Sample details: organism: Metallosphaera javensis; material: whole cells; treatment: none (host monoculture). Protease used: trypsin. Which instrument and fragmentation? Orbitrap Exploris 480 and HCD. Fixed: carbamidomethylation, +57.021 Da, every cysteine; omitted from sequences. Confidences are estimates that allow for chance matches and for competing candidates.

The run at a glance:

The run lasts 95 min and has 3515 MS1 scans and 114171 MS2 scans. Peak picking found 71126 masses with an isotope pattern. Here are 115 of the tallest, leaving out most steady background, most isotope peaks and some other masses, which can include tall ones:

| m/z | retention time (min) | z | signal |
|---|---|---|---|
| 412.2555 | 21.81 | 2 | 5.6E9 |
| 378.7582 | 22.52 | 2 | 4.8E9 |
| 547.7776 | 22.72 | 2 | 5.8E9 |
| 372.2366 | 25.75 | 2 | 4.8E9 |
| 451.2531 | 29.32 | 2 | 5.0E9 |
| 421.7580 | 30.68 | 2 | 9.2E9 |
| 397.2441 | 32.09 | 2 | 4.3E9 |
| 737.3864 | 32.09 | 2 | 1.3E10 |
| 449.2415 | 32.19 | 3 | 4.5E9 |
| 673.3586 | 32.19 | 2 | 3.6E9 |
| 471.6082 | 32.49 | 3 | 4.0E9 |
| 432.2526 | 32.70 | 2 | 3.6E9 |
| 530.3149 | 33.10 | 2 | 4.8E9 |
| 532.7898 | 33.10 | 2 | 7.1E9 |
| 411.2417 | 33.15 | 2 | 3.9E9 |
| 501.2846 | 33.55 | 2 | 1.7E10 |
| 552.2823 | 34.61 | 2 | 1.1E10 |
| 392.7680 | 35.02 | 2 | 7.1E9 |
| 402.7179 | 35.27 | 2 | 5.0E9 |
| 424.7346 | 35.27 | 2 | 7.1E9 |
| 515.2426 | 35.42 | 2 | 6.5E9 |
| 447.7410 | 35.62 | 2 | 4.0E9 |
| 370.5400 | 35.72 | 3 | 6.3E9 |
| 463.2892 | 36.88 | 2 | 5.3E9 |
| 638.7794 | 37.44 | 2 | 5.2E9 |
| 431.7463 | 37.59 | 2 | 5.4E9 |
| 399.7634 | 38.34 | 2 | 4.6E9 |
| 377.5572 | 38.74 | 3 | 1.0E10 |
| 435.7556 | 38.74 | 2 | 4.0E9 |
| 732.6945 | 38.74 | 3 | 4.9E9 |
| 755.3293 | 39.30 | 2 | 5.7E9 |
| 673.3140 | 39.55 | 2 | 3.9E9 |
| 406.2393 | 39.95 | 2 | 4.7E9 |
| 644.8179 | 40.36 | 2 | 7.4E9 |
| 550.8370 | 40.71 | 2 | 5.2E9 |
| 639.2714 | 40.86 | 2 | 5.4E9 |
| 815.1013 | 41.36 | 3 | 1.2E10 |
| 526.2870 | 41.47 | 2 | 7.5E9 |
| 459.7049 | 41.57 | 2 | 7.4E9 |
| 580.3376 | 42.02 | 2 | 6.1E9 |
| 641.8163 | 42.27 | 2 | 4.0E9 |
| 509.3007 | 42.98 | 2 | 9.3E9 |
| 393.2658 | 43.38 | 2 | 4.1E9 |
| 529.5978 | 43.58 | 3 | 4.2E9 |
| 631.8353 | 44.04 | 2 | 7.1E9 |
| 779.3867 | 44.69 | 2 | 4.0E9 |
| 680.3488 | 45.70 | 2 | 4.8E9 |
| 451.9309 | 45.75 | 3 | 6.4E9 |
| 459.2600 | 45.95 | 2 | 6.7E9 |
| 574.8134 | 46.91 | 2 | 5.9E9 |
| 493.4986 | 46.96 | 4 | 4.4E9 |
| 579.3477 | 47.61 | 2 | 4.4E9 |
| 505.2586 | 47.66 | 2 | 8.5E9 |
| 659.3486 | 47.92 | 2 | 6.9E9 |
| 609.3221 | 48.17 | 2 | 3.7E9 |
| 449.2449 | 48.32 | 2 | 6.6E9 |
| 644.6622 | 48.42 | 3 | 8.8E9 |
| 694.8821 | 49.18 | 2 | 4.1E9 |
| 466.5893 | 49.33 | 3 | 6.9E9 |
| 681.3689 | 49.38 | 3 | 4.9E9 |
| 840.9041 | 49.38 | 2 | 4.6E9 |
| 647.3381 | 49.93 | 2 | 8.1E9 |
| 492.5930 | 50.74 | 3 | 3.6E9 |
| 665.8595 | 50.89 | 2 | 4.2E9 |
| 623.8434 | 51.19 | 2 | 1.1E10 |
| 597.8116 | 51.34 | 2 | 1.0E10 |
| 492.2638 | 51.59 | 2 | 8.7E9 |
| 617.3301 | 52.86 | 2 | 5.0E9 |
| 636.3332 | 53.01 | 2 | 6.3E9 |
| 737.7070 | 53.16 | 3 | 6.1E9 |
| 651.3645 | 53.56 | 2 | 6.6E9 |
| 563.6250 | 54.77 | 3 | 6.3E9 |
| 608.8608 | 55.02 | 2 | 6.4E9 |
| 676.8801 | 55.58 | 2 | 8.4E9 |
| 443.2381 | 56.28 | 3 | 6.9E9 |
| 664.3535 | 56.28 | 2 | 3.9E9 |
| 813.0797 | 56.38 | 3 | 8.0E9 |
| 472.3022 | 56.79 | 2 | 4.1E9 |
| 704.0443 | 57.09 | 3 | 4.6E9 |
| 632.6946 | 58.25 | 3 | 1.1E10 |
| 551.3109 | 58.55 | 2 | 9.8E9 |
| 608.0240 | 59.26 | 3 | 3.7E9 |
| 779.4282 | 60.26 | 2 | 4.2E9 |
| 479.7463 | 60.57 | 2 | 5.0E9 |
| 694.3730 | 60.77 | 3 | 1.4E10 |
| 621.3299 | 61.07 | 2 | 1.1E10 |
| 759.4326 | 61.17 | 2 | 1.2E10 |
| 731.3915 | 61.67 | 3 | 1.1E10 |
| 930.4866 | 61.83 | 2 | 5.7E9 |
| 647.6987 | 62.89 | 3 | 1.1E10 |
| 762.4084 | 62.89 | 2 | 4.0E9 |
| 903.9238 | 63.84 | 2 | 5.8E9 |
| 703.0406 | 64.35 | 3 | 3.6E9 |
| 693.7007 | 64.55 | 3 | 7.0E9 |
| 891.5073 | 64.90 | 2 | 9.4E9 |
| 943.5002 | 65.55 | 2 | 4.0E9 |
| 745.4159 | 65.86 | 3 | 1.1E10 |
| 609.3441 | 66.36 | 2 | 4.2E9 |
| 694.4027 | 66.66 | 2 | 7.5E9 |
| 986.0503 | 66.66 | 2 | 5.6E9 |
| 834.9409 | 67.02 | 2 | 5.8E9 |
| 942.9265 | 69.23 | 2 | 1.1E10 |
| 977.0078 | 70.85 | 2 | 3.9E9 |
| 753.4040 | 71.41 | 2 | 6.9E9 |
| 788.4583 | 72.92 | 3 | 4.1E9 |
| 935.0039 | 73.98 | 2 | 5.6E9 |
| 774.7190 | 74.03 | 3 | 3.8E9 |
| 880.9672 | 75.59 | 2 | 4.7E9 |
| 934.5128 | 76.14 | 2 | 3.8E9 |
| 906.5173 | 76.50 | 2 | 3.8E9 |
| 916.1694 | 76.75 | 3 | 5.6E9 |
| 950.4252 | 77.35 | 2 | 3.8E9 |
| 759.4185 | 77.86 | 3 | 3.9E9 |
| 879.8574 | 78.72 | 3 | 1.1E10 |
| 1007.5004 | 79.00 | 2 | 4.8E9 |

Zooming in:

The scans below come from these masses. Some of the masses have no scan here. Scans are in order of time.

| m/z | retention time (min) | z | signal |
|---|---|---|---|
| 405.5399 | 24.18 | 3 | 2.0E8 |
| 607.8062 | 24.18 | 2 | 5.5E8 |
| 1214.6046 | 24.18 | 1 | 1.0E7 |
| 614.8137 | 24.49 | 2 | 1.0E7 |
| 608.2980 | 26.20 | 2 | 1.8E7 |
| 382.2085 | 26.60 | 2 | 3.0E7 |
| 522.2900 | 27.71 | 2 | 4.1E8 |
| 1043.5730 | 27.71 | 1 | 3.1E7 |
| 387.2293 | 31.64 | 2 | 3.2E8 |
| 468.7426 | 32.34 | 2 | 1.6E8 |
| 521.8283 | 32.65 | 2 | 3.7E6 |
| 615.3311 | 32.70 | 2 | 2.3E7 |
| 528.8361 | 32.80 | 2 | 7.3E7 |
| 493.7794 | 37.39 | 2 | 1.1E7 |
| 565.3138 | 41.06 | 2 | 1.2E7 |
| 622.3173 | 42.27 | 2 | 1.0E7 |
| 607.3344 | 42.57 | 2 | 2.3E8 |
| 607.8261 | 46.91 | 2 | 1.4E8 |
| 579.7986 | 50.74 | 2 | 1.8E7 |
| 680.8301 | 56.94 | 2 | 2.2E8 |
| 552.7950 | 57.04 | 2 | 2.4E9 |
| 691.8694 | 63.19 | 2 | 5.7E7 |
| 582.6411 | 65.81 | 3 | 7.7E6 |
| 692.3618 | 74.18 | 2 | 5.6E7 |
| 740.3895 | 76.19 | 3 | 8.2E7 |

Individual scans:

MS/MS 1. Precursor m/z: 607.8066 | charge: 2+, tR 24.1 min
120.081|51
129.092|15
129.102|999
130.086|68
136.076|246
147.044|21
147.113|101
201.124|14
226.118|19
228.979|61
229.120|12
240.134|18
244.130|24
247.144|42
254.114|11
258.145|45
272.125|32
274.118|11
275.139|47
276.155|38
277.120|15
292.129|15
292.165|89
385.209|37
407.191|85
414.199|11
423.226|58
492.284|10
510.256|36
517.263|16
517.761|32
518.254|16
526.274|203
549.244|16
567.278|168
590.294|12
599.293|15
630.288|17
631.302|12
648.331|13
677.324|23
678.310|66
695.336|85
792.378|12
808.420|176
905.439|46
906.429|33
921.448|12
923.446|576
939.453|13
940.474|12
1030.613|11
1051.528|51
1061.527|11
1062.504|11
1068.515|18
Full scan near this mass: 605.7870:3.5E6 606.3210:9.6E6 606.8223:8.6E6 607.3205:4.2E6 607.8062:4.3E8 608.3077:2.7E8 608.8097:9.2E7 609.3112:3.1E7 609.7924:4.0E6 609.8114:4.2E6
Top hit: YKDLQGSFEK
P(correct): 99%
Interpreted peaks:
- y1, 147.11
- y2, 276.16
- y3, 423.23
- y4, 510.26
- y5, 567.28
- y6, 695.34
- y7, 808.42
- y8, 923.45
- y9 2+, 526.27
- b2, 292.17
- b3, 407.19
- b5, 648.33
- b8, 939.45
- y1-H2O, 129.10
- y1-NH3, 130.09
- y2-H2O, 258.15
- y6-H2O, 677.32
- y6-NH3, 678.31
- y8-H2O, 905.44
- y8-NH3, 906.43
- y9-H2O 2+, 517.26
- y9-NH3 2+, 517.76
- b2-NH3, 275.14
- b5-NH3, 631.30
- b8-H2O, 921.45
- precursor-NH3 2+, 599.29
- int DL-CO, 201.12
- int DL, 229.12
- int KD, 244.13
- int GSF-H2O, 274.12
- int FE, 277.12
- int GSF, 292.13
- int DLQG, 414.20
- F immonium, 120.08
- Y immonium, 136.08

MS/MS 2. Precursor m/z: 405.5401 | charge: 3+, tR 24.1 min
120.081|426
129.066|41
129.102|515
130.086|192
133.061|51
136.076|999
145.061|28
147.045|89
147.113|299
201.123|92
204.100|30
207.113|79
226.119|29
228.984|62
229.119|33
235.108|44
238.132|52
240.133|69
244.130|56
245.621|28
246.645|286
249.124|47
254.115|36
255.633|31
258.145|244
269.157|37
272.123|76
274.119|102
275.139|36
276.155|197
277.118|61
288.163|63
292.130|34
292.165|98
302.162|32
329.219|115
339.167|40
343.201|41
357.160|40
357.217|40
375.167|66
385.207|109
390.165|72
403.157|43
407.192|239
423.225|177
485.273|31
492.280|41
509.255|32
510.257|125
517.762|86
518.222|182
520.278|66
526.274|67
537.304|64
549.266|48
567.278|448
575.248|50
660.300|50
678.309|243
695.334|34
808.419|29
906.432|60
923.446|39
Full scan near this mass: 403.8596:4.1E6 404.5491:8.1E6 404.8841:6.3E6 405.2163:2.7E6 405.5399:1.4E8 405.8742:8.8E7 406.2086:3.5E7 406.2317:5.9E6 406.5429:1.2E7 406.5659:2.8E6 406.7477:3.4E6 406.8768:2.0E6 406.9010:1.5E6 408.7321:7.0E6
Same neutral mass as scan 1, at another charge and at about the same time. The peaks in common include scan 1's y2, y3, y4, y5, y6, y7, y8 and y9 2+.
Top hit: YKDLQGSFEK
P(correct): 99%
Interpreted peaks:
- y1, 147.11
- y2, 276.16
- y3, 423.23
- y4, 510.26
- y4 2+, 255.63
- y5, 567.28
- y6, 695.33
- y7, 808.42
- y8, 923.45
- y9 2+, 526.27
- b2, 292.17
- b3, 407.19
- b3 2+, 204.10
- b4, 520.28
- y1-H2O, 129.10
- y1-NH3, 130.09
- y2-H2O, 258.15
- y5-H2O, 549.27
- y6-NH3, 678.31
- y6-H2O 2+, 339.17
- y9-NH3 2+, 517.76
- b2-NH3, 275.14
- b3-NH3, 390.17
- a4, 492.28
- int GS, 145.06
- int DL-CO, 201.12
- int SF-CO, 207.11
- int DL, 229.12
- int SF, 235.11
- int KD, 244.13
- int FE-CO, 249.12
- int GSF-H2O, 274.12
- int FE, 277.12
- int GSF, 292.13
- int KDLQ, 485.27
- F immonium, 120.08
- Y immonium, 136.08

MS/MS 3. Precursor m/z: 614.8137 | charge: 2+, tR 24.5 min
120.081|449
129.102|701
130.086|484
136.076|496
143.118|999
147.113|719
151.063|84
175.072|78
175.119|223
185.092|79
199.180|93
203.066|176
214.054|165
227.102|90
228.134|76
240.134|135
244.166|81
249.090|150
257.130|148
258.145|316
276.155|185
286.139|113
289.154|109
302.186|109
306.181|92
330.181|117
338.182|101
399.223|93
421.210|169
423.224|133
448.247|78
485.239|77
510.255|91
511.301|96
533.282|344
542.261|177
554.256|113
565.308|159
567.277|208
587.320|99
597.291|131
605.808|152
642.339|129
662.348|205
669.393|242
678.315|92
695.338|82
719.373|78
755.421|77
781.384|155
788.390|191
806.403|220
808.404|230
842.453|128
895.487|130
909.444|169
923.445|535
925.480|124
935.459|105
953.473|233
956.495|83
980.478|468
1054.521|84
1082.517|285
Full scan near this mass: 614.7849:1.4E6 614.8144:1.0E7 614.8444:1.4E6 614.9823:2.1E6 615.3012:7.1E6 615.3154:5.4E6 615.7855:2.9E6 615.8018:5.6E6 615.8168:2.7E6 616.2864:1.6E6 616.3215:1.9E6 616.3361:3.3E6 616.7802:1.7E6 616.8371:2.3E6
Relative to scan 1, the neutral mass is about 14.01 Da heavier. Shared peaks include that scan's y1, y2, y3, y4, y5, y6 and y8. Shifted by that mass, divided by the ion's charge: that scan's b2 to 306.18, b3 to 421.21, b5 to 662.35, b8 to 953.47, y9 2+ to 533.28.
Top hit: YK[Methyl]DLQGSFEK
P(correct): 90%
Interpreted peaks:
- y1, 147.11
- y2, 276.16
- y3, 423.22
- y4, 510.26
- y5, 567.28
- y6, 695.34
- y8, 923.45
- y9 2+, 533.28
- b2, 306.18
- b3, 421.21
- b5, 662.35
- b6, 719.37
- b7, 806.40
- b8, 953.47
- b9, 1082.52
- y1-H2O, 129.10
- y1-NH3, 130.09
- y2-H2O, 258.15
- y6-NH3, 678.32
- b2-NH3, 289.15
- b7-H2O, 788.39
- b8-H2O, 935.46
- a8, 925.48
- a9, 1054.52
- precursor-H2O 2+, 605.81
- F immonium, 120.08
- Y immonium, 136.08

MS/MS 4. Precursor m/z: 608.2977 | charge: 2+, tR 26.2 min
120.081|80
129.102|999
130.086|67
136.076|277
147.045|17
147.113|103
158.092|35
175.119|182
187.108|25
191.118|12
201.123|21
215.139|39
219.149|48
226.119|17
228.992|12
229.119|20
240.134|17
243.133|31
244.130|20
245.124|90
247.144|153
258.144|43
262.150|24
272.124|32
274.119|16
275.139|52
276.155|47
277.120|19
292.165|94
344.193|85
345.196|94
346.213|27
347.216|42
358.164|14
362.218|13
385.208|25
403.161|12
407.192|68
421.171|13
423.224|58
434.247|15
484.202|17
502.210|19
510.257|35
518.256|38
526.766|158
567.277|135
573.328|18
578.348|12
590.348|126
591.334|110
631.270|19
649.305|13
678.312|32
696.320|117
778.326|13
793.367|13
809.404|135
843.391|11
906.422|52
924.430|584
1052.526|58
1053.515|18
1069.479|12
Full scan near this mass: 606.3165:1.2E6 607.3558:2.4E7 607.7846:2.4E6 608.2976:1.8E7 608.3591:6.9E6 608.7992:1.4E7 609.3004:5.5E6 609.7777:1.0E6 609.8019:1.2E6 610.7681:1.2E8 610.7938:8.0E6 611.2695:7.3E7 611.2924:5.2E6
Compared with scan 1, this peptide measures about 0.98 Da heavier. The peaks in common include scan 1's b2, b3, y1, y2, y3, y4 and y5. Moved by the same mass, divided by the ion's charge: that scan's y6 to 696.32, y7 to 809.40, y8 to 924.43, y9 2+ to 526.77.
Top hit: YKDLQ[Deamidated]GSFEK
P(correct): 99%
Interpreted peaks:
- y1, 147.11
- y2, 276.16
- y3, 423.22
- y4, 510.26
- y5, 567.28
- y6, 696.32
- y7, 809.40
- y8, 924.43
- y9, 1052.53
- y9 2+, 526.77
- b2, 292.17
- b3, 407.19
- b7, 793.37
- b9, 1069.48
- y1-H2O, 129.10
- y1-NH3, 130.09
- y2-H2O, 258.14
- y6-H2O, 678.31
- y8-H2O, 906.42
- y9-NH3 2+, 518.26
- b2-NH3, 275.14
- int DL-CO, 201.12
- int LQ[Deamidated]-CO, 215.14
- int DL, 229.12
- int LQ[Deamidated], 243.13
- int KD, 244.13
- int FE, 277.12
- int DLQ[Deamidated], 358.16
- int Q[Deamidated]GSF, 421.17
- F immonium, 120.08
- Y immonium, 136.08

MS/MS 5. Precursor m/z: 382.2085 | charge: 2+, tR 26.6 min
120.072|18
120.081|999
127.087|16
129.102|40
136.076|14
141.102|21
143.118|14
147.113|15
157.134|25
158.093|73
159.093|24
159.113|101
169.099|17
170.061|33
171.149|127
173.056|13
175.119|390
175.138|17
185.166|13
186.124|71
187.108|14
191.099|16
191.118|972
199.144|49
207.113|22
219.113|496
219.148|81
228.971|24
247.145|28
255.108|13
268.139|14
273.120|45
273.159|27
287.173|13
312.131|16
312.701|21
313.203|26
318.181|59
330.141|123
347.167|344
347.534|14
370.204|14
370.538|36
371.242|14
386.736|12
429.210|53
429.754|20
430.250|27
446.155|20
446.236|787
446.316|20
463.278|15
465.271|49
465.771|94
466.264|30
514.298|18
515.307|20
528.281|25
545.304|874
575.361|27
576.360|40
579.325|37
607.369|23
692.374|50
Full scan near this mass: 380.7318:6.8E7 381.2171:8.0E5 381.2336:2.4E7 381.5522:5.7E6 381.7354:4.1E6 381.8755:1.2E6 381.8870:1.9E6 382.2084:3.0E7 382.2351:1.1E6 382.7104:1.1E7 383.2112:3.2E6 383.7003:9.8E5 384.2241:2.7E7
Top hit: AFVVGDR
P(correct): 99%
Interpreted peaks:
- y1, 175.12
- y3, 347.17
- y4, 446.24
- y5, 545.30
- y5 2+, 273.16
- y6, 692.37
- b2, 219.11
- b3, 318.18
- y1-NH3, 158.09
- y2-NH3, 273.12
- y3-NH3, 330.14
- y4-NH3, 429.21
- y5-NH3, 528.28
- a2, 191.12
- int VV-CO, 171.15
- int GD, 173.06
- int VV, 199.14
- int FV-CO, 219.15
- int FV, 247.15
- F immonium, 120.08

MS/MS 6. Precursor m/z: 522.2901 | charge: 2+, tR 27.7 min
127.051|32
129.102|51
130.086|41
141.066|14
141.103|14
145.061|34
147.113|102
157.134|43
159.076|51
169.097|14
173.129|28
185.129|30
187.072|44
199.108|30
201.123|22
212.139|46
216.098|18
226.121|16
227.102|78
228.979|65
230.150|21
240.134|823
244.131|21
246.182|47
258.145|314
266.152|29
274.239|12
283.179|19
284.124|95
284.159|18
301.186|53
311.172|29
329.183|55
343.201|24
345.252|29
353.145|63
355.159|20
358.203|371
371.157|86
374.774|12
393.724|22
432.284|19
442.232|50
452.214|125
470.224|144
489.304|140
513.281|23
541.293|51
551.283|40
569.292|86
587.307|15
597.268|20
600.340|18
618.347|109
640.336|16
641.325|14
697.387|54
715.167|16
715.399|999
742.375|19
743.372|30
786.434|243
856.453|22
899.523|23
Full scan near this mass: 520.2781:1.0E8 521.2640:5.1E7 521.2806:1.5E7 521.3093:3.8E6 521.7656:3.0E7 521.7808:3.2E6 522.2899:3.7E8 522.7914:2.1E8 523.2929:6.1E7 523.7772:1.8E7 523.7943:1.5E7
Top hit: GSLAPEGSVVK
P(correct): 99%
Interpreted peaks:
- y1, 147.11
- y2, 246.18
- y3, 345.25
- y4, 432.28
- y5, 489.30
- y6, 618.35
- y7, 715.40
- y7 2+, 358.20
- y8, 786.43
- y8 2+, 393.72
- y9, 899.52
- b2, 145.06
- b3, 258.15
- b4, 329.18
- y1-H2O, 129.10
- y1-NH3, 130.09
- y6-H2O, 600.34
- y7-H2O, 697.39
- b2-H2O, 127.05
- b3-H2O, 240.13
- b4-H2O, 311.17
- a3, 230.15
- a4, 301.19
- precursor-H2O 2+, 513.28
- int AP-CO, 141.10
- int LA-CO, 157.13
- int EG-CO, 159.08
- int AP, 169.10
- int SL-CO, 173.13
- int LA, 185.13
- int EG, 187.07
- int PE-CO, 199.11
- int SL, 201.12
- int PE, 227.10
- int GSV, 244.13
- int PEG, 284.12
- int GSVV, 343.20
- int APEG, 355.16
- int PEGS, 371.16
- int PEGSV, 470.22
- int PEGSVV, 569.29

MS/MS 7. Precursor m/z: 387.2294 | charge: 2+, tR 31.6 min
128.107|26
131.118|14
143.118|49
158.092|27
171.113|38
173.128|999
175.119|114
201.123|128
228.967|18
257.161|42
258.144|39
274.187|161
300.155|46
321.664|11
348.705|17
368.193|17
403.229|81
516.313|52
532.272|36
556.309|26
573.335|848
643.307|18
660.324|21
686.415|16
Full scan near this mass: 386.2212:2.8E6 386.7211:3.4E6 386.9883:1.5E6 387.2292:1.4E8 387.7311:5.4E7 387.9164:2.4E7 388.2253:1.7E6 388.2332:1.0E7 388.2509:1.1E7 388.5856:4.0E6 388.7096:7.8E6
Top hit: no peptide assigned

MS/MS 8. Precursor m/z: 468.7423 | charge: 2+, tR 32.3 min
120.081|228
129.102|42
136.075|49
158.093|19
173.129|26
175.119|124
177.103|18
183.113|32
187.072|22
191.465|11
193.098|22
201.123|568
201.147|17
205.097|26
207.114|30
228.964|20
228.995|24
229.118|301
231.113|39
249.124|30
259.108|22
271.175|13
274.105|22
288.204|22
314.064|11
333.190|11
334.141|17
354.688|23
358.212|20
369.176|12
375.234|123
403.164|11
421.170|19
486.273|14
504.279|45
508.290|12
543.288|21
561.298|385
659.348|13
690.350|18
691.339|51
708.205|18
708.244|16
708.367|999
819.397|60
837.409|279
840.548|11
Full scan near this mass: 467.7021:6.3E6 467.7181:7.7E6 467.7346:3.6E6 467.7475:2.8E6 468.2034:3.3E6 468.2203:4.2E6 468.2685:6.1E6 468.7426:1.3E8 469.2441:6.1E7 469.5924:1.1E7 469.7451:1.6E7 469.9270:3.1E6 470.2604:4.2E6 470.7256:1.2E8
Top hit: VEFGESIR
P(correct): 99%
Interpreted peaks:
- y1, 175.12
- y2, 288.20
- y3, 375.23
- y4, 504.28
- y5, 561.30
- y6, 708.37
- y6 2+, 354.69
- y7, 837.41
- b2, 229.12
- y1-NH3, 158.09
- y2-NH3, 271.18
- y3-NH3, 358.21
- y5-H2O, 543.29
- y6-H2O, 690.35
- y6-NH3, 691.34
- y7-H2O, 819.40
- a2, 201.12
- int FG-CO, 177.10
- int GE, 187.07
- int FG, 205.10
- int GES, 274.11
- int EFG, 334.14
- int FGES, 421.17
- F immonium, 120.08

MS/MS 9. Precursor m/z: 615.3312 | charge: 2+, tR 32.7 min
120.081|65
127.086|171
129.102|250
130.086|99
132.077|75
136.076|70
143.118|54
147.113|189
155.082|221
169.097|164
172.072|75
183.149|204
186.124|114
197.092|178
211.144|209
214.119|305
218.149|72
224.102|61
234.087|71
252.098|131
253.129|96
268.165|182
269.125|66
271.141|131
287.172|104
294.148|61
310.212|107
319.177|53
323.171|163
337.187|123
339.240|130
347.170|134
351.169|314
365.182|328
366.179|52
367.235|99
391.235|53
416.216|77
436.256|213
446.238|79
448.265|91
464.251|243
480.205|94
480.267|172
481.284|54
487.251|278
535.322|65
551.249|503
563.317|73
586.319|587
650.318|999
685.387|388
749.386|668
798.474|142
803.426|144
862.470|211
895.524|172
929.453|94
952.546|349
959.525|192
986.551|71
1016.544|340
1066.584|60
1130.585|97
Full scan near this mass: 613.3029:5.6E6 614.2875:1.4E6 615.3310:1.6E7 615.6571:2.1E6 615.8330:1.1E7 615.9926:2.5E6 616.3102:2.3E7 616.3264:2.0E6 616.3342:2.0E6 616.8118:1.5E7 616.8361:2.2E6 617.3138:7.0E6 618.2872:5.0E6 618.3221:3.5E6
Top hit: VNGPLVVAEGM[Oxidation]K
P(correct): 99%
Interpreted peaks:
- y1, 147.11
- y2, 294.15
- y3, 351.17
- y5, 551.25
- y6, 650.32
- y7, 749.39
- y8, 862.47
- y9, 959.53
- y9 2+, 480.27
- y10, 1016.54
- y11, 1130.59
- b2, 214.12
- b3, 271.14
- y1-H2O, 129.10
- y1-NH3, 130.09
- y3-CH4SO, 287.17
- y4-CH4SO, 416.22
- y5-CH4SO, 487.25
- y6-CH4SO, 586.32
- y7-CH4SO, 685.39
- y8-CH4SO, 798.47
- y9-CH4SO, 895.52
- y9-CH4SO 2+, 448.27
- y10-CH4SO, 952.55
- y11-CH4SO, 1066.58
- b2-NH3, 197.09
- b3-H2O, 253.13
- b5-NH3, 464.25
- b6-NH3, 563.32
- a2, 186.12
- int GP-CO, 127.09
- int GP, 155.08
- int NG, 172.07
- int PL-CO, 183.15
- int PL, 211.14
- int GPL, 268.17
- int NGP, 269.13
- int PLV, 310.21
- int GPLV, 367.24

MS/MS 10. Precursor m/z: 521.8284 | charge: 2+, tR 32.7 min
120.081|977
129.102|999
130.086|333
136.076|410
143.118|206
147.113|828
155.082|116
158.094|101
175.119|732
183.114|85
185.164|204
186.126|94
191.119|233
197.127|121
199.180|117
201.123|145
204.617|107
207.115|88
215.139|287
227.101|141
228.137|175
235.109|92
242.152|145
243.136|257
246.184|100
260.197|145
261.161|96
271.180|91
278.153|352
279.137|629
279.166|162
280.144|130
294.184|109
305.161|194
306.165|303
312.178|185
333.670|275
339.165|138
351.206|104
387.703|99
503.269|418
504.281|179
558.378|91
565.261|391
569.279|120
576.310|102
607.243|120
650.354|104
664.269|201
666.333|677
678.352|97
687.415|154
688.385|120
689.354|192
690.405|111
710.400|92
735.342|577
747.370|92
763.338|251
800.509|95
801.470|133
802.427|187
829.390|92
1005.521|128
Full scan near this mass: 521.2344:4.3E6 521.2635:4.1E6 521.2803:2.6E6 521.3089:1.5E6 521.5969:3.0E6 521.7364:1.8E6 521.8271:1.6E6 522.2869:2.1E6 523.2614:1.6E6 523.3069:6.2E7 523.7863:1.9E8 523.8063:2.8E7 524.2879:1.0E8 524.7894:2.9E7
Top hit: KLLLLGEEK
P(correct): 50%
Interpreted peaks:
- y1, 147.11
- y6, 688.39
- y7, 801.47
- y1-H2O, 129.10
- y1-NH3, 130.09

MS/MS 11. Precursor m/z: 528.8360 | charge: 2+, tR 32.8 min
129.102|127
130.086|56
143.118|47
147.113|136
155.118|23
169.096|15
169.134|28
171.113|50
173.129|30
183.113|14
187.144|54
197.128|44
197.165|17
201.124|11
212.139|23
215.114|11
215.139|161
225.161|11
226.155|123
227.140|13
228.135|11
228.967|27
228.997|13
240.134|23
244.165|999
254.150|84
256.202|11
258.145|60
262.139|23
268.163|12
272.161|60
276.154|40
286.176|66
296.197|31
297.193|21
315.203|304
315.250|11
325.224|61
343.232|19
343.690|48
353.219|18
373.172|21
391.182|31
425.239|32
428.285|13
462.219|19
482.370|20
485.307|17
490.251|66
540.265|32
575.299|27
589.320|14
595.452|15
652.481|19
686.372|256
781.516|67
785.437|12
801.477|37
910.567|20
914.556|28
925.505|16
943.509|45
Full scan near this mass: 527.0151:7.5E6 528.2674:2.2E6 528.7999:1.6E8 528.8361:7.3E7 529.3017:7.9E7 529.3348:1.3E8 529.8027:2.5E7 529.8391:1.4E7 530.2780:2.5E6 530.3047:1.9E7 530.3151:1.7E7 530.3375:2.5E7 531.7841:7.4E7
Top hit: K[Methyl]LLLLGEEK
P(correct): 40%
Interpreted peaks:
- y1, 147.11
- y2, 276.15
- y4, 462.22
- y5, 575.30
- y7, 801.48
- y8, 914.56
- b2, 256.20
- b4, 482.37
- b5, 595.45
- b6, 652.48
- b7, 781.52
- b8, 910.57
- y1-H2O, 129.10
- y1-NH3, 130.09
- y2-H2O, 258.15

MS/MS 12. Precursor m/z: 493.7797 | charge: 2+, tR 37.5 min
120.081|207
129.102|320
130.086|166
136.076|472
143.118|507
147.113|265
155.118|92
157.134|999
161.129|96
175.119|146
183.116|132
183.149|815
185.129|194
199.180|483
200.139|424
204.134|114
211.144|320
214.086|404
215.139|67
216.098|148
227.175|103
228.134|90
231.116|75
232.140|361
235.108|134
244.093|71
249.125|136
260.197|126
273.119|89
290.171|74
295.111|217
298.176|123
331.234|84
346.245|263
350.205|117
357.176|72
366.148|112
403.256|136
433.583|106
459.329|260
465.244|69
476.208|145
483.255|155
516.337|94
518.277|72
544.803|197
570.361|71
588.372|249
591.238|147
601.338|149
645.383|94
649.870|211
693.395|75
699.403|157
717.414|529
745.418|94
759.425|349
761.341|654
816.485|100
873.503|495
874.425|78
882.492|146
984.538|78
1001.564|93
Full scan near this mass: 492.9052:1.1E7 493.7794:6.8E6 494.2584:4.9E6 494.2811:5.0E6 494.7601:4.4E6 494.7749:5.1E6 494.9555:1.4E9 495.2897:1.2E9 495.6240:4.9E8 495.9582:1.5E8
Top hit: NLNEILE[Methyl]K
P(correct): 40%
Interpreted peaks:
- y1, 147.11
- y2, 290.17
- y3, 403.26
- y4, 516.34
- y5, 645.38
- y6, 759.43
- b2, 228.13
- y1-H2O, 129.10
- y1-NH3, 130.09
- a2, 200.14

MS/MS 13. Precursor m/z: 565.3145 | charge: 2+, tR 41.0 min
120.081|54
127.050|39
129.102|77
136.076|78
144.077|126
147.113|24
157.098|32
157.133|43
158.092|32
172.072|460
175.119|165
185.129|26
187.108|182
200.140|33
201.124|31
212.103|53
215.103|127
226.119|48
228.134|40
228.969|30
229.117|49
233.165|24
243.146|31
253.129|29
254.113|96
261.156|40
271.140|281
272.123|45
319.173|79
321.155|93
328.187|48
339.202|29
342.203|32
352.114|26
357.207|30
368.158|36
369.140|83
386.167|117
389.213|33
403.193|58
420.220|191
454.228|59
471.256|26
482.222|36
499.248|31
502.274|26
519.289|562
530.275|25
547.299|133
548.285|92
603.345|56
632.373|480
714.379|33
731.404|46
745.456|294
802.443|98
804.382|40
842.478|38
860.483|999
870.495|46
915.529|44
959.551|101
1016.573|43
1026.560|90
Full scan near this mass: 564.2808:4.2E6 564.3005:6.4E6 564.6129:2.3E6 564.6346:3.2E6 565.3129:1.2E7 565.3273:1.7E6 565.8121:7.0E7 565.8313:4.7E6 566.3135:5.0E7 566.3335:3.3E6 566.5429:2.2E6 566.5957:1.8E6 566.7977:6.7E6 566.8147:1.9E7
Top hit: DVLAQTLQGGK
P(correct): 90%
Interpreted peaks:
- y1, 147.11
- y3, 261.16
- y4, 389.21
- y6, 603.35
- y7, 731.40
- y8, 802.44
- y9, 915.53
- b2, 215.10
- b3, 328.19
- y1-H2O, 129.10
- y3-H2O, 243.15
- y7-NH3, 714.38
- a2, 187.11

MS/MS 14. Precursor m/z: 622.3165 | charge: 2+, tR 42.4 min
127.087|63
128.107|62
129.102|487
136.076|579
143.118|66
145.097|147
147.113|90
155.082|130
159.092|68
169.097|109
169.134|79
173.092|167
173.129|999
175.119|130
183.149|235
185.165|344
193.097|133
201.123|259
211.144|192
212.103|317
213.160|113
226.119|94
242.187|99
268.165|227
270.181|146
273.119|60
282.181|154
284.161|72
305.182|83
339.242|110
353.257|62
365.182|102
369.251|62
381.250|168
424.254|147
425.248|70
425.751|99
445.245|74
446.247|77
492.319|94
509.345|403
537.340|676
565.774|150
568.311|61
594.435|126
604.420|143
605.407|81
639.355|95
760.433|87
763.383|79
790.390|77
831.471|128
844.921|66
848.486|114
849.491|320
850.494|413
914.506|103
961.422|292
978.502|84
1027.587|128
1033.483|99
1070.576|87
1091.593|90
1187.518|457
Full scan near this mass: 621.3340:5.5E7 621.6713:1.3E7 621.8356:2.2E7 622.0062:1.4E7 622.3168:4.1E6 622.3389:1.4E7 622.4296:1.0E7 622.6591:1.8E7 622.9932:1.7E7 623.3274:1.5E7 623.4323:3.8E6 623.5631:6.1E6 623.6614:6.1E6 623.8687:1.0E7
Top hit: IPGWNINACAK
P(correct): 90%
Interpreted peaks:
- y1, 147.11
- y7, 790.39
- y9, 1033.48
- y10 2+, 565.77
- b2, 211.14
- b3, 268.17
- y1-H2O, 129.10
- y2-NH3, 201.12
- a2, 183.15
- W immonium, 159.09

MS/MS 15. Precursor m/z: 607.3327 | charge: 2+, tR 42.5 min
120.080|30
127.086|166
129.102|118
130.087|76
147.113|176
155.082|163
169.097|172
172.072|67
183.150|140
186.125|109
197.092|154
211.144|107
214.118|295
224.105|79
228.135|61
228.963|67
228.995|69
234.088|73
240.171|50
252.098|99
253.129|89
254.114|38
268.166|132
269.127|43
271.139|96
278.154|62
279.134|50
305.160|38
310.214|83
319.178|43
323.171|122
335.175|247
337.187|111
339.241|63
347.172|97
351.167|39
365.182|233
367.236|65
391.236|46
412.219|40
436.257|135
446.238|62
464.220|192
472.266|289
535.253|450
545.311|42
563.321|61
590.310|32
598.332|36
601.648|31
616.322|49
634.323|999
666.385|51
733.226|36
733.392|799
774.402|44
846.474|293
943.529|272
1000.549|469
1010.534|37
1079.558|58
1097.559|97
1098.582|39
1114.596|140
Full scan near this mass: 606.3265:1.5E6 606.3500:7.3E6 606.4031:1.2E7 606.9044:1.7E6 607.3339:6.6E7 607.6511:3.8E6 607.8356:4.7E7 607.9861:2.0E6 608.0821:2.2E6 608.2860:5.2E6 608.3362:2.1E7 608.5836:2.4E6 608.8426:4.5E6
Relative to scan 9, the neutral mass is about 16.00 Da lighter. Shared peaks include scan 9's b2, b3 and y1. Shifted by that mass: that scan's y2 to 278.15, y3 to 335.18, y5 to 535.25, y6 to 634.32, y7 to 733.39.
Top hit: VNGPLVVAEGMK
P(correct): 99%
Interpreted peaks:
- y1, 147.11
- y2, 278.15
- y3, 335.18
- y4, 464.22
- y5, 535.25
- y6, 634.32
- y7, 733.39
- y8, 846.47
- y9, 943.53
- y9 2+, 472.27
- y10, 1000.55
- y11, 1114.60
- b2, 214.12
- b3, 271.14
- y1-H2O, 129.10
- y1-NH3, 130.09
- y11-NH3, 1097.56
- b2-NH3, 197.09
- b3-H2O, 253.13
- b3-NH3, 254.11
- b4-NH3, 351.17
- b6-NH3, 563.32
- a2, 186.13
- precursor-H2O 2+, 598.33
- int GP-CO, 127.09
- int GP, 155.08
- int NG, 172.07
- int PL-CO, 183.15
- int PL, 211.14
- int GPL, 268.17
- int PLV, 310.21
- int GPLV, 367.24

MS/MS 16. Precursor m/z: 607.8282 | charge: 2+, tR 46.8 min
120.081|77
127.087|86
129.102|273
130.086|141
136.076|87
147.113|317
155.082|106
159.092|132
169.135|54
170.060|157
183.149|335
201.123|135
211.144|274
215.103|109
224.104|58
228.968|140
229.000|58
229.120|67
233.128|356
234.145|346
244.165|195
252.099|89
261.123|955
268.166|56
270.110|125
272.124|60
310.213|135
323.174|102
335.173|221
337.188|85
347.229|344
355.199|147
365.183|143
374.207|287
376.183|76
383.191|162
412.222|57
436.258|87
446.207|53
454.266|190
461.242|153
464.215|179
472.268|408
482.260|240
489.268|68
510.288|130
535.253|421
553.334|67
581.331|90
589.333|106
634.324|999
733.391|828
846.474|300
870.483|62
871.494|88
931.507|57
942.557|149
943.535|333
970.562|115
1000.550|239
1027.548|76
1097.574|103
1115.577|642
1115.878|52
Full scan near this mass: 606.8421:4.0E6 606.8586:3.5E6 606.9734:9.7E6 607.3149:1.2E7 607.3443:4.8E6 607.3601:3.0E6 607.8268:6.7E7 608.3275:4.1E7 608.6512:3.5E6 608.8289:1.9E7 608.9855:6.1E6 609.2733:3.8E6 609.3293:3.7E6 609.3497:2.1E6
Compared with scan 15, this peptide measures about 0.99 Da heavier. The peaks in common include scan 15's y4, y5, y6, y7, y8, y9, y9 2+ and y10. Shifted by that mass: that scan's b2 to 215.10, b3 to 272.12, y11 to 1115.58.
Top hit: VN[Deamidated]GPLVVAEGMK
P(correct): 99%
Interpreted peaks:
- y1, 147.11
- y3, 335.17
- y4, 464.22
- y5, 535.25
- y6, 634.32
- y7, 733.39
- y8, 846.47
- y9, 943.54
- y9 2+, 472.27
- y10, 1000.55
- y11, 1115.58
- b2, 215.10
- b3, 272.12
- b5, 482.26
- b6, 581.33
- y1-H2O, 129.10
- y1-NH3, 130.09
- y2-NH3, 261.12
- y4-H2O, 446.21
- y11-H2O, 1097.57
- a5, 454.27
- a6, 553.33
- int GP-CO, 127.09
- int GP, 155.08
- int PL-CO, 183.15
- int PL, 211.14
- int GPL, 268.17
- int N[Deamidated]GP, 270.11
- int PLV, 310.21
- int N[Deamidated]GPL, 383.19

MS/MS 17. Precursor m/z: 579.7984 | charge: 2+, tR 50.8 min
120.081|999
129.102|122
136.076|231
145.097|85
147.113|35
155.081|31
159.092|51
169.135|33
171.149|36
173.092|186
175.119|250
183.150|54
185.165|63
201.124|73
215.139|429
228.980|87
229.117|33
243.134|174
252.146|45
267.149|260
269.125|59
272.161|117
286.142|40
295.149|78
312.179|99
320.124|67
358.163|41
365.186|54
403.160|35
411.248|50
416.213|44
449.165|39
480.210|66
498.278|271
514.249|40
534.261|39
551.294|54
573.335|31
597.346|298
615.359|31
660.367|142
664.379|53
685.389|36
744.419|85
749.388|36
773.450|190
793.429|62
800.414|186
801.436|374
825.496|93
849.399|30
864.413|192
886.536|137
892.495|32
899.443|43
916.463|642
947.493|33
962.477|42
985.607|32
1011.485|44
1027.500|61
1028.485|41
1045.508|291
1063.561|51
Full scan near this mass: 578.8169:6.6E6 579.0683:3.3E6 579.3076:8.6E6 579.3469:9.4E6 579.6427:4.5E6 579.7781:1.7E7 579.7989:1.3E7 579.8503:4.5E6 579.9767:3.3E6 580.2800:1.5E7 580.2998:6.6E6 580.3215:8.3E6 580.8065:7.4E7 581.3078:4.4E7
Top hit: IEDGFVSVHR
P(correct): 99%
Interpreted peaks:
- y1, 175.12
- y2, 312.18
- y3, 411.25
- y4, 498.28
- y5, 597.35
- y6, 744.42
- y7, 801.44
- y8, 916.46
- y9, 1045.51
- b2, 243.13
- b3, 358.16
- y2-NH3, 295.15
- y8-NH3, 899.44
- y9-H2O, 1027.50
- y9-NH3, 1028.49
- y9-H2O 2+, 514.25
- a2, 215.14
- int DGF, 320.12
- int EDGF, 449.17
- F immonium, 120.08

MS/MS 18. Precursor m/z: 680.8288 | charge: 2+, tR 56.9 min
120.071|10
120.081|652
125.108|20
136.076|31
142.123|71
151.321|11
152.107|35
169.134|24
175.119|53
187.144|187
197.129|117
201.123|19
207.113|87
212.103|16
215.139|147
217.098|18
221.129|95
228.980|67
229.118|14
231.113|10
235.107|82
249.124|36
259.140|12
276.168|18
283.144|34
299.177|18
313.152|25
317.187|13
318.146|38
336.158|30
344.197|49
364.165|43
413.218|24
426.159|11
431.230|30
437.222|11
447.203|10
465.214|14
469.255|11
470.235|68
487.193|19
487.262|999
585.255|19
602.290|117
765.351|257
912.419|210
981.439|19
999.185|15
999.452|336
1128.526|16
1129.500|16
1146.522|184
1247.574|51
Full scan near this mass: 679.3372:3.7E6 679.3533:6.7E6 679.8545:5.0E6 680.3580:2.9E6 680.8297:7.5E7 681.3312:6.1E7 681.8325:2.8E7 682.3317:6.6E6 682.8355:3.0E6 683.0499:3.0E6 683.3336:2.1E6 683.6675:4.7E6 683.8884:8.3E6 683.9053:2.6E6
Top hit: LTFSFYDPNTR
P(correct): 99%
Interpreted peaks:
- y1, 175.12
- y2, 276.17
- y4, 487.26
- y5, 602.29
- y6, 765.35
- y7, 912.42
- y8, 999.45
- y9, 1146.52
- y10, 1247.57
- b2, 215.14
- y2-NH3, 259.14
- y4-H2O, 469.26
- y4-NH3, 470.24
- y8-H2O, 981.44
- y9-NH3, 1129.50
- b2-H2O, 197.13
- b3-H2O, 344.20
- b4-H2O, 431.23
- a2, 187.14
- int FS-CO, 207.11
- int PN, 212.10
- int FS-H2O, 217.10
- int TF-CO, 221.13
- int TF-H2O, 231.11
- int FS, 235.11
- int TF, 249.12
- int PNT, 313.15
- int TFS-H2O, 318.15
- int TFS, 336.16
- F immonium, 120.08
- Y immonium, 136.08

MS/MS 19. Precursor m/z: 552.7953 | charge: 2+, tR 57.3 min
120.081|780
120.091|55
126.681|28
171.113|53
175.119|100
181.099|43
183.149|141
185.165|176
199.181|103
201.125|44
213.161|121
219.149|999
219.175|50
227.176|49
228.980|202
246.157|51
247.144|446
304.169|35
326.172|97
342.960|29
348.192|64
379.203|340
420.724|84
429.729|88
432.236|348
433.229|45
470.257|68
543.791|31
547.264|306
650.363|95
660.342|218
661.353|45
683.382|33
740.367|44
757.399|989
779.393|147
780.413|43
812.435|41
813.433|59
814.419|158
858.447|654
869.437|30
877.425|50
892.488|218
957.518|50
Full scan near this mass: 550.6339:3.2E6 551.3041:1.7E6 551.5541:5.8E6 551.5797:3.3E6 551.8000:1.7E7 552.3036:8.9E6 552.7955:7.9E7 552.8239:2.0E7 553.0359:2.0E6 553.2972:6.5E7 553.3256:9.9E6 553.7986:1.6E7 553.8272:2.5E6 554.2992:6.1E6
Top hit: none found

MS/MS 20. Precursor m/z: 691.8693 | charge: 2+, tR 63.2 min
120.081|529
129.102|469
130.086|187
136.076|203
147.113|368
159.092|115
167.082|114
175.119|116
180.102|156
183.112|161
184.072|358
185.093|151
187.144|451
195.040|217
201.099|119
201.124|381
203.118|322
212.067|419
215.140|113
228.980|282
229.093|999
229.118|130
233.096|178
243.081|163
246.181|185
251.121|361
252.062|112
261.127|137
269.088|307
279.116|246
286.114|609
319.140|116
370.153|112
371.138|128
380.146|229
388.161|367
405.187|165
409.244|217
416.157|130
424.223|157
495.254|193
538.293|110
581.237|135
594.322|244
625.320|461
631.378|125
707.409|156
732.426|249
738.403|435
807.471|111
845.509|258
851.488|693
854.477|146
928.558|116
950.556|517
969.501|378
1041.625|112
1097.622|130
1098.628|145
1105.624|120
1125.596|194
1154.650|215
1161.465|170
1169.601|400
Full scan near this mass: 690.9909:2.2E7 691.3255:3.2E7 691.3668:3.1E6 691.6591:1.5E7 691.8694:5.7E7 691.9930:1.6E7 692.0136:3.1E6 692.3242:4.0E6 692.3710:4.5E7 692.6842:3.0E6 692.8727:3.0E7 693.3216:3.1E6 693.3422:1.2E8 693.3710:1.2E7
Top hit: NNGFVLLSEYVK
P(correct): 99%
Interpreted peaks:
- y1, 147.11
- y2, 246.18
- y3, 409.24
- y4, 538.29
- y5, 625.32
- y6, 738.40
- y7, 851.49
- y8, 950.56
- y9, 1097.62
- y10, 1154.65
- b2, 229.09
- b3, 286.11
- y1-H2O, 129.10
- y1-NH3, 130.09
- b2-NH3, 212.07
- b3-NH3, 269.09
- b4-NH3, 416.16
- a2, 201.10
- int LS-H2O, 183.11
- int LS, 201.12
- int NGF, 319.14
- int SEY, 380.15
- F immonium, 120.08
- Y immonium, 136.08
- y9 isotope, 1098.63

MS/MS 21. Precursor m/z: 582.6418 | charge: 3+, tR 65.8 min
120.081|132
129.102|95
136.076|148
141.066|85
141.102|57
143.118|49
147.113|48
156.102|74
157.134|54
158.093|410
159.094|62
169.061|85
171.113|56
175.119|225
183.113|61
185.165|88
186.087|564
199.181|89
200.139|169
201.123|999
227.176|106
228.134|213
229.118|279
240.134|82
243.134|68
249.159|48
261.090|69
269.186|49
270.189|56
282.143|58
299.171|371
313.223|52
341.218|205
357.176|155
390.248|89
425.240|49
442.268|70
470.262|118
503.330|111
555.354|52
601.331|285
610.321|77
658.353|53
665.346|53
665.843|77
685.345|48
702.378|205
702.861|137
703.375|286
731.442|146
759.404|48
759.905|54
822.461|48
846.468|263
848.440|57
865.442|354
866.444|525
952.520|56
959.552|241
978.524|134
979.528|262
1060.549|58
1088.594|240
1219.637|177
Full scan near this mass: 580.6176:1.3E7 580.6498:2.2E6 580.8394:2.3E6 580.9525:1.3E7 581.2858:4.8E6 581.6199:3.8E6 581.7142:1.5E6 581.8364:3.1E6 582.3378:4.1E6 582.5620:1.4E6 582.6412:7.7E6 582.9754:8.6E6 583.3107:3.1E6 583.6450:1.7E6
Top hit: DIIGQMELDEVLSKR
P(correct): 99%
Interpreted peaks:
- y1, 175.12
- y3, 390.25
- y4, 503.33
- y6, 731.44
- y7, 846.47
- y8, 959.55
- y9, 1088.59
- y10, 1219.64
- y10 2+, 610.32
- y12 2+, 702.86
- y13 2+, 759.40
- b2, 229.12
- y1-NH3, 158.09
- y11-H2O 2+, 665.35
- y11-NH3 2+, 665.84
- a2, 201.12
- int IGQ, 299.17
- y13 2+ isotope, 759.91

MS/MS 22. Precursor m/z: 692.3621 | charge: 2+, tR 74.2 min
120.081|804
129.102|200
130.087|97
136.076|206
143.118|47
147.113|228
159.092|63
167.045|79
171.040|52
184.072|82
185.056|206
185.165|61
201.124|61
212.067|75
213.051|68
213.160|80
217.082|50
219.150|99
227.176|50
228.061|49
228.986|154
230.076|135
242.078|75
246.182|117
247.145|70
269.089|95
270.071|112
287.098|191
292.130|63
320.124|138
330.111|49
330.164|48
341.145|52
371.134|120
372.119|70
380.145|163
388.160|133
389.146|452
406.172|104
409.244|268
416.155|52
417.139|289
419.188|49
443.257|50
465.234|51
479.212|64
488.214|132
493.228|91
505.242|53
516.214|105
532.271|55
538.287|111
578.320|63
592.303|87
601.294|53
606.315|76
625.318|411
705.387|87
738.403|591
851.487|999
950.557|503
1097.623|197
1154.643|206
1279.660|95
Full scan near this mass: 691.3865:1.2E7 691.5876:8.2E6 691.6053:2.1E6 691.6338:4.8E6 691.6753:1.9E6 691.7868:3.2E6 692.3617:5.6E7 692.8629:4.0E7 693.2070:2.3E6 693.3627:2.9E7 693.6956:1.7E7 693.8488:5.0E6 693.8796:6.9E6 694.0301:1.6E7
Relative to scan 20, the neutral mass is about 0.99 Da heavier. Shared peaks include that scan's y3, y4, y5, y6, y7, y8, y9 and y10. Moved by the same mass: scan 20's b2 to 230.08, b3 to 287.10.
Top hit: NN[Deamidated]GFVLLSEYVK
P(correct): 98%
Interpreted peaks:
- y1, 147.11
- y2, 246.18
- y3, 409.24
- y4, 538.29
- y5, 625.32
- y6, 738.40
- y7, 851.49
- y8, 950.56
- y9, 1097.62
- y10, 1154.64
- b2, 230.08
- b3, 287.10
- y1-H2O, 129.10
- y1-NH3, 130.09
- b2-H2O, 212.07
- b2-NH3, 213.05
- b3-H2O, 269.09
- b3-NH3, 270.07
- b4-H2O, 416.16
- b4-NH3, 417.14
- b5-NH3, 516.21
- int VL-CO, 185.17
- int LS, 201.12
- int VL, 213.16
- int SE, 217.08
- int FV-CO, 219.15
- int LL, 227.18
- int FV, 247.15
- int N[Deamidated]GF, 320.12
- int LSE, 330.16
- int SEY, 380.15
- int SEYV, 479.21
- int LSEY, 493.23
- F immonium, 120.08
- Y immonium, 136.08

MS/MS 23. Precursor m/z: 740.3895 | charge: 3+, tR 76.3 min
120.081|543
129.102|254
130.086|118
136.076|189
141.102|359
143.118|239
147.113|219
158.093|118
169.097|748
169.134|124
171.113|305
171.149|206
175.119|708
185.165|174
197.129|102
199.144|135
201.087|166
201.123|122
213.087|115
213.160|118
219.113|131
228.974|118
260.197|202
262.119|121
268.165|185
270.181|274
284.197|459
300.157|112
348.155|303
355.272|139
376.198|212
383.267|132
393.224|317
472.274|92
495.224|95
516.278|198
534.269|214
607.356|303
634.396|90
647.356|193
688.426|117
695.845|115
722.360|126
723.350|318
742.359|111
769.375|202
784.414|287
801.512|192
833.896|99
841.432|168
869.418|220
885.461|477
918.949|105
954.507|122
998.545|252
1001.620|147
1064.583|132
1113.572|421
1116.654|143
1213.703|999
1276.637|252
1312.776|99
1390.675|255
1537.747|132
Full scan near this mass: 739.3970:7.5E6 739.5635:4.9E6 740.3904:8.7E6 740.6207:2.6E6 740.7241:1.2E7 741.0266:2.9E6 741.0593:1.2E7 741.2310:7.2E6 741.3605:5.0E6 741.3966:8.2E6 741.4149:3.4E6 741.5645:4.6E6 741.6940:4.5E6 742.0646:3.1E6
Top hit: LGIVVAEFNYDITHLMLDR
P(correct): 99%
Interpreted peaks:
- y1, 175.12
- y4, 534.27
- y5, 647.36
- y6, 784.41
- y7, 885.46
- y8, 998.55
- y9, 1113.57
- y10, 1276.64
- y11, 1390.68
- y11 2+, 695.85
- y12, 1537.75
- y12 2+, 769.38
- y13 2+, 833.90
- y14 2+, 869.42
- y15 2+, 918.95
- b2, 171.11
- b3, 284.20
- b4, 383.27
- y1-NH3, 158.09
- a2, 143.12
- a4, 355.27
- int VV-CO, 171.15
- int IV-CO, 185.17
- int VV, 199.14
- int AE, 201.09
- int IV, 213.16
- int FN, 262.12
- int GIV, 270.18
- int VAE, 300.16
- int AEF, 348.16
- F immonium, 120.08
- Y immonium, 136.08

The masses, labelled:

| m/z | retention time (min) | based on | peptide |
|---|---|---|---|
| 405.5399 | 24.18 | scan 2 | YKDLQGSFEK |
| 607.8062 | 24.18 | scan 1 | YKDLQGSFEK |
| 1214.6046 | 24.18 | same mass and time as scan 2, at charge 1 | YKDLQGSFEK |
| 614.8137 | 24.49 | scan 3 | YK[Methyl]DLQGSFEK |
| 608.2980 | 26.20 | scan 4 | YKDLQ[Deamidated]GSFEK |
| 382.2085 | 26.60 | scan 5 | AFVVGDR |
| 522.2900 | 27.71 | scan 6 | GSLAPEGSVVK |
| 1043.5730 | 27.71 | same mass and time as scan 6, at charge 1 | GSLAPEGSVVK |
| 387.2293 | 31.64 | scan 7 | unlabelled |
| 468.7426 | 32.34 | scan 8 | VEFGESIR |
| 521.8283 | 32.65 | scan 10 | KLLLLGEEK (uncertain) |
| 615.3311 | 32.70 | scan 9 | VNGPLVVAEGM[Oxidation]K |
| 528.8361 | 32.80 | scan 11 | K[Methyl]LLLLGEEK (only a guess) |
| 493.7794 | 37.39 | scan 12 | NLNEILE[Methyl]K (only a guess) |
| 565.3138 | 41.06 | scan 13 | DVLAQTLQGGK |
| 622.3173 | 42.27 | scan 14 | IPGWNINACAK |
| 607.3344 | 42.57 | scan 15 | VNGPLVVAEGMK |
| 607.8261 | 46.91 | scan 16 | VN[Deamidated]GPLVVAEGMK |
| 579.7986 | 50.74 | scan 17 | IEDGFVSVHR |
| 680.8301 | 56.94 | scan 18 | LTFSFYDPNTR |
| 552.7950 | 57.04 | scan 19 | unlabelled |
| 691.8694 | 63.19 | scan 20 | NNGFVLLSEYVK |
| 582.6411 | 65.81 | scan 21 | DIIGQMELDEVLSKR |
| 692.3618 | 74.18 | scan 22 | NN[Deamidated]GFVLLSEYVK |
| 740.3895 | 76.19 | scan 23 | LGIVVAEFNYDITHLMLDR |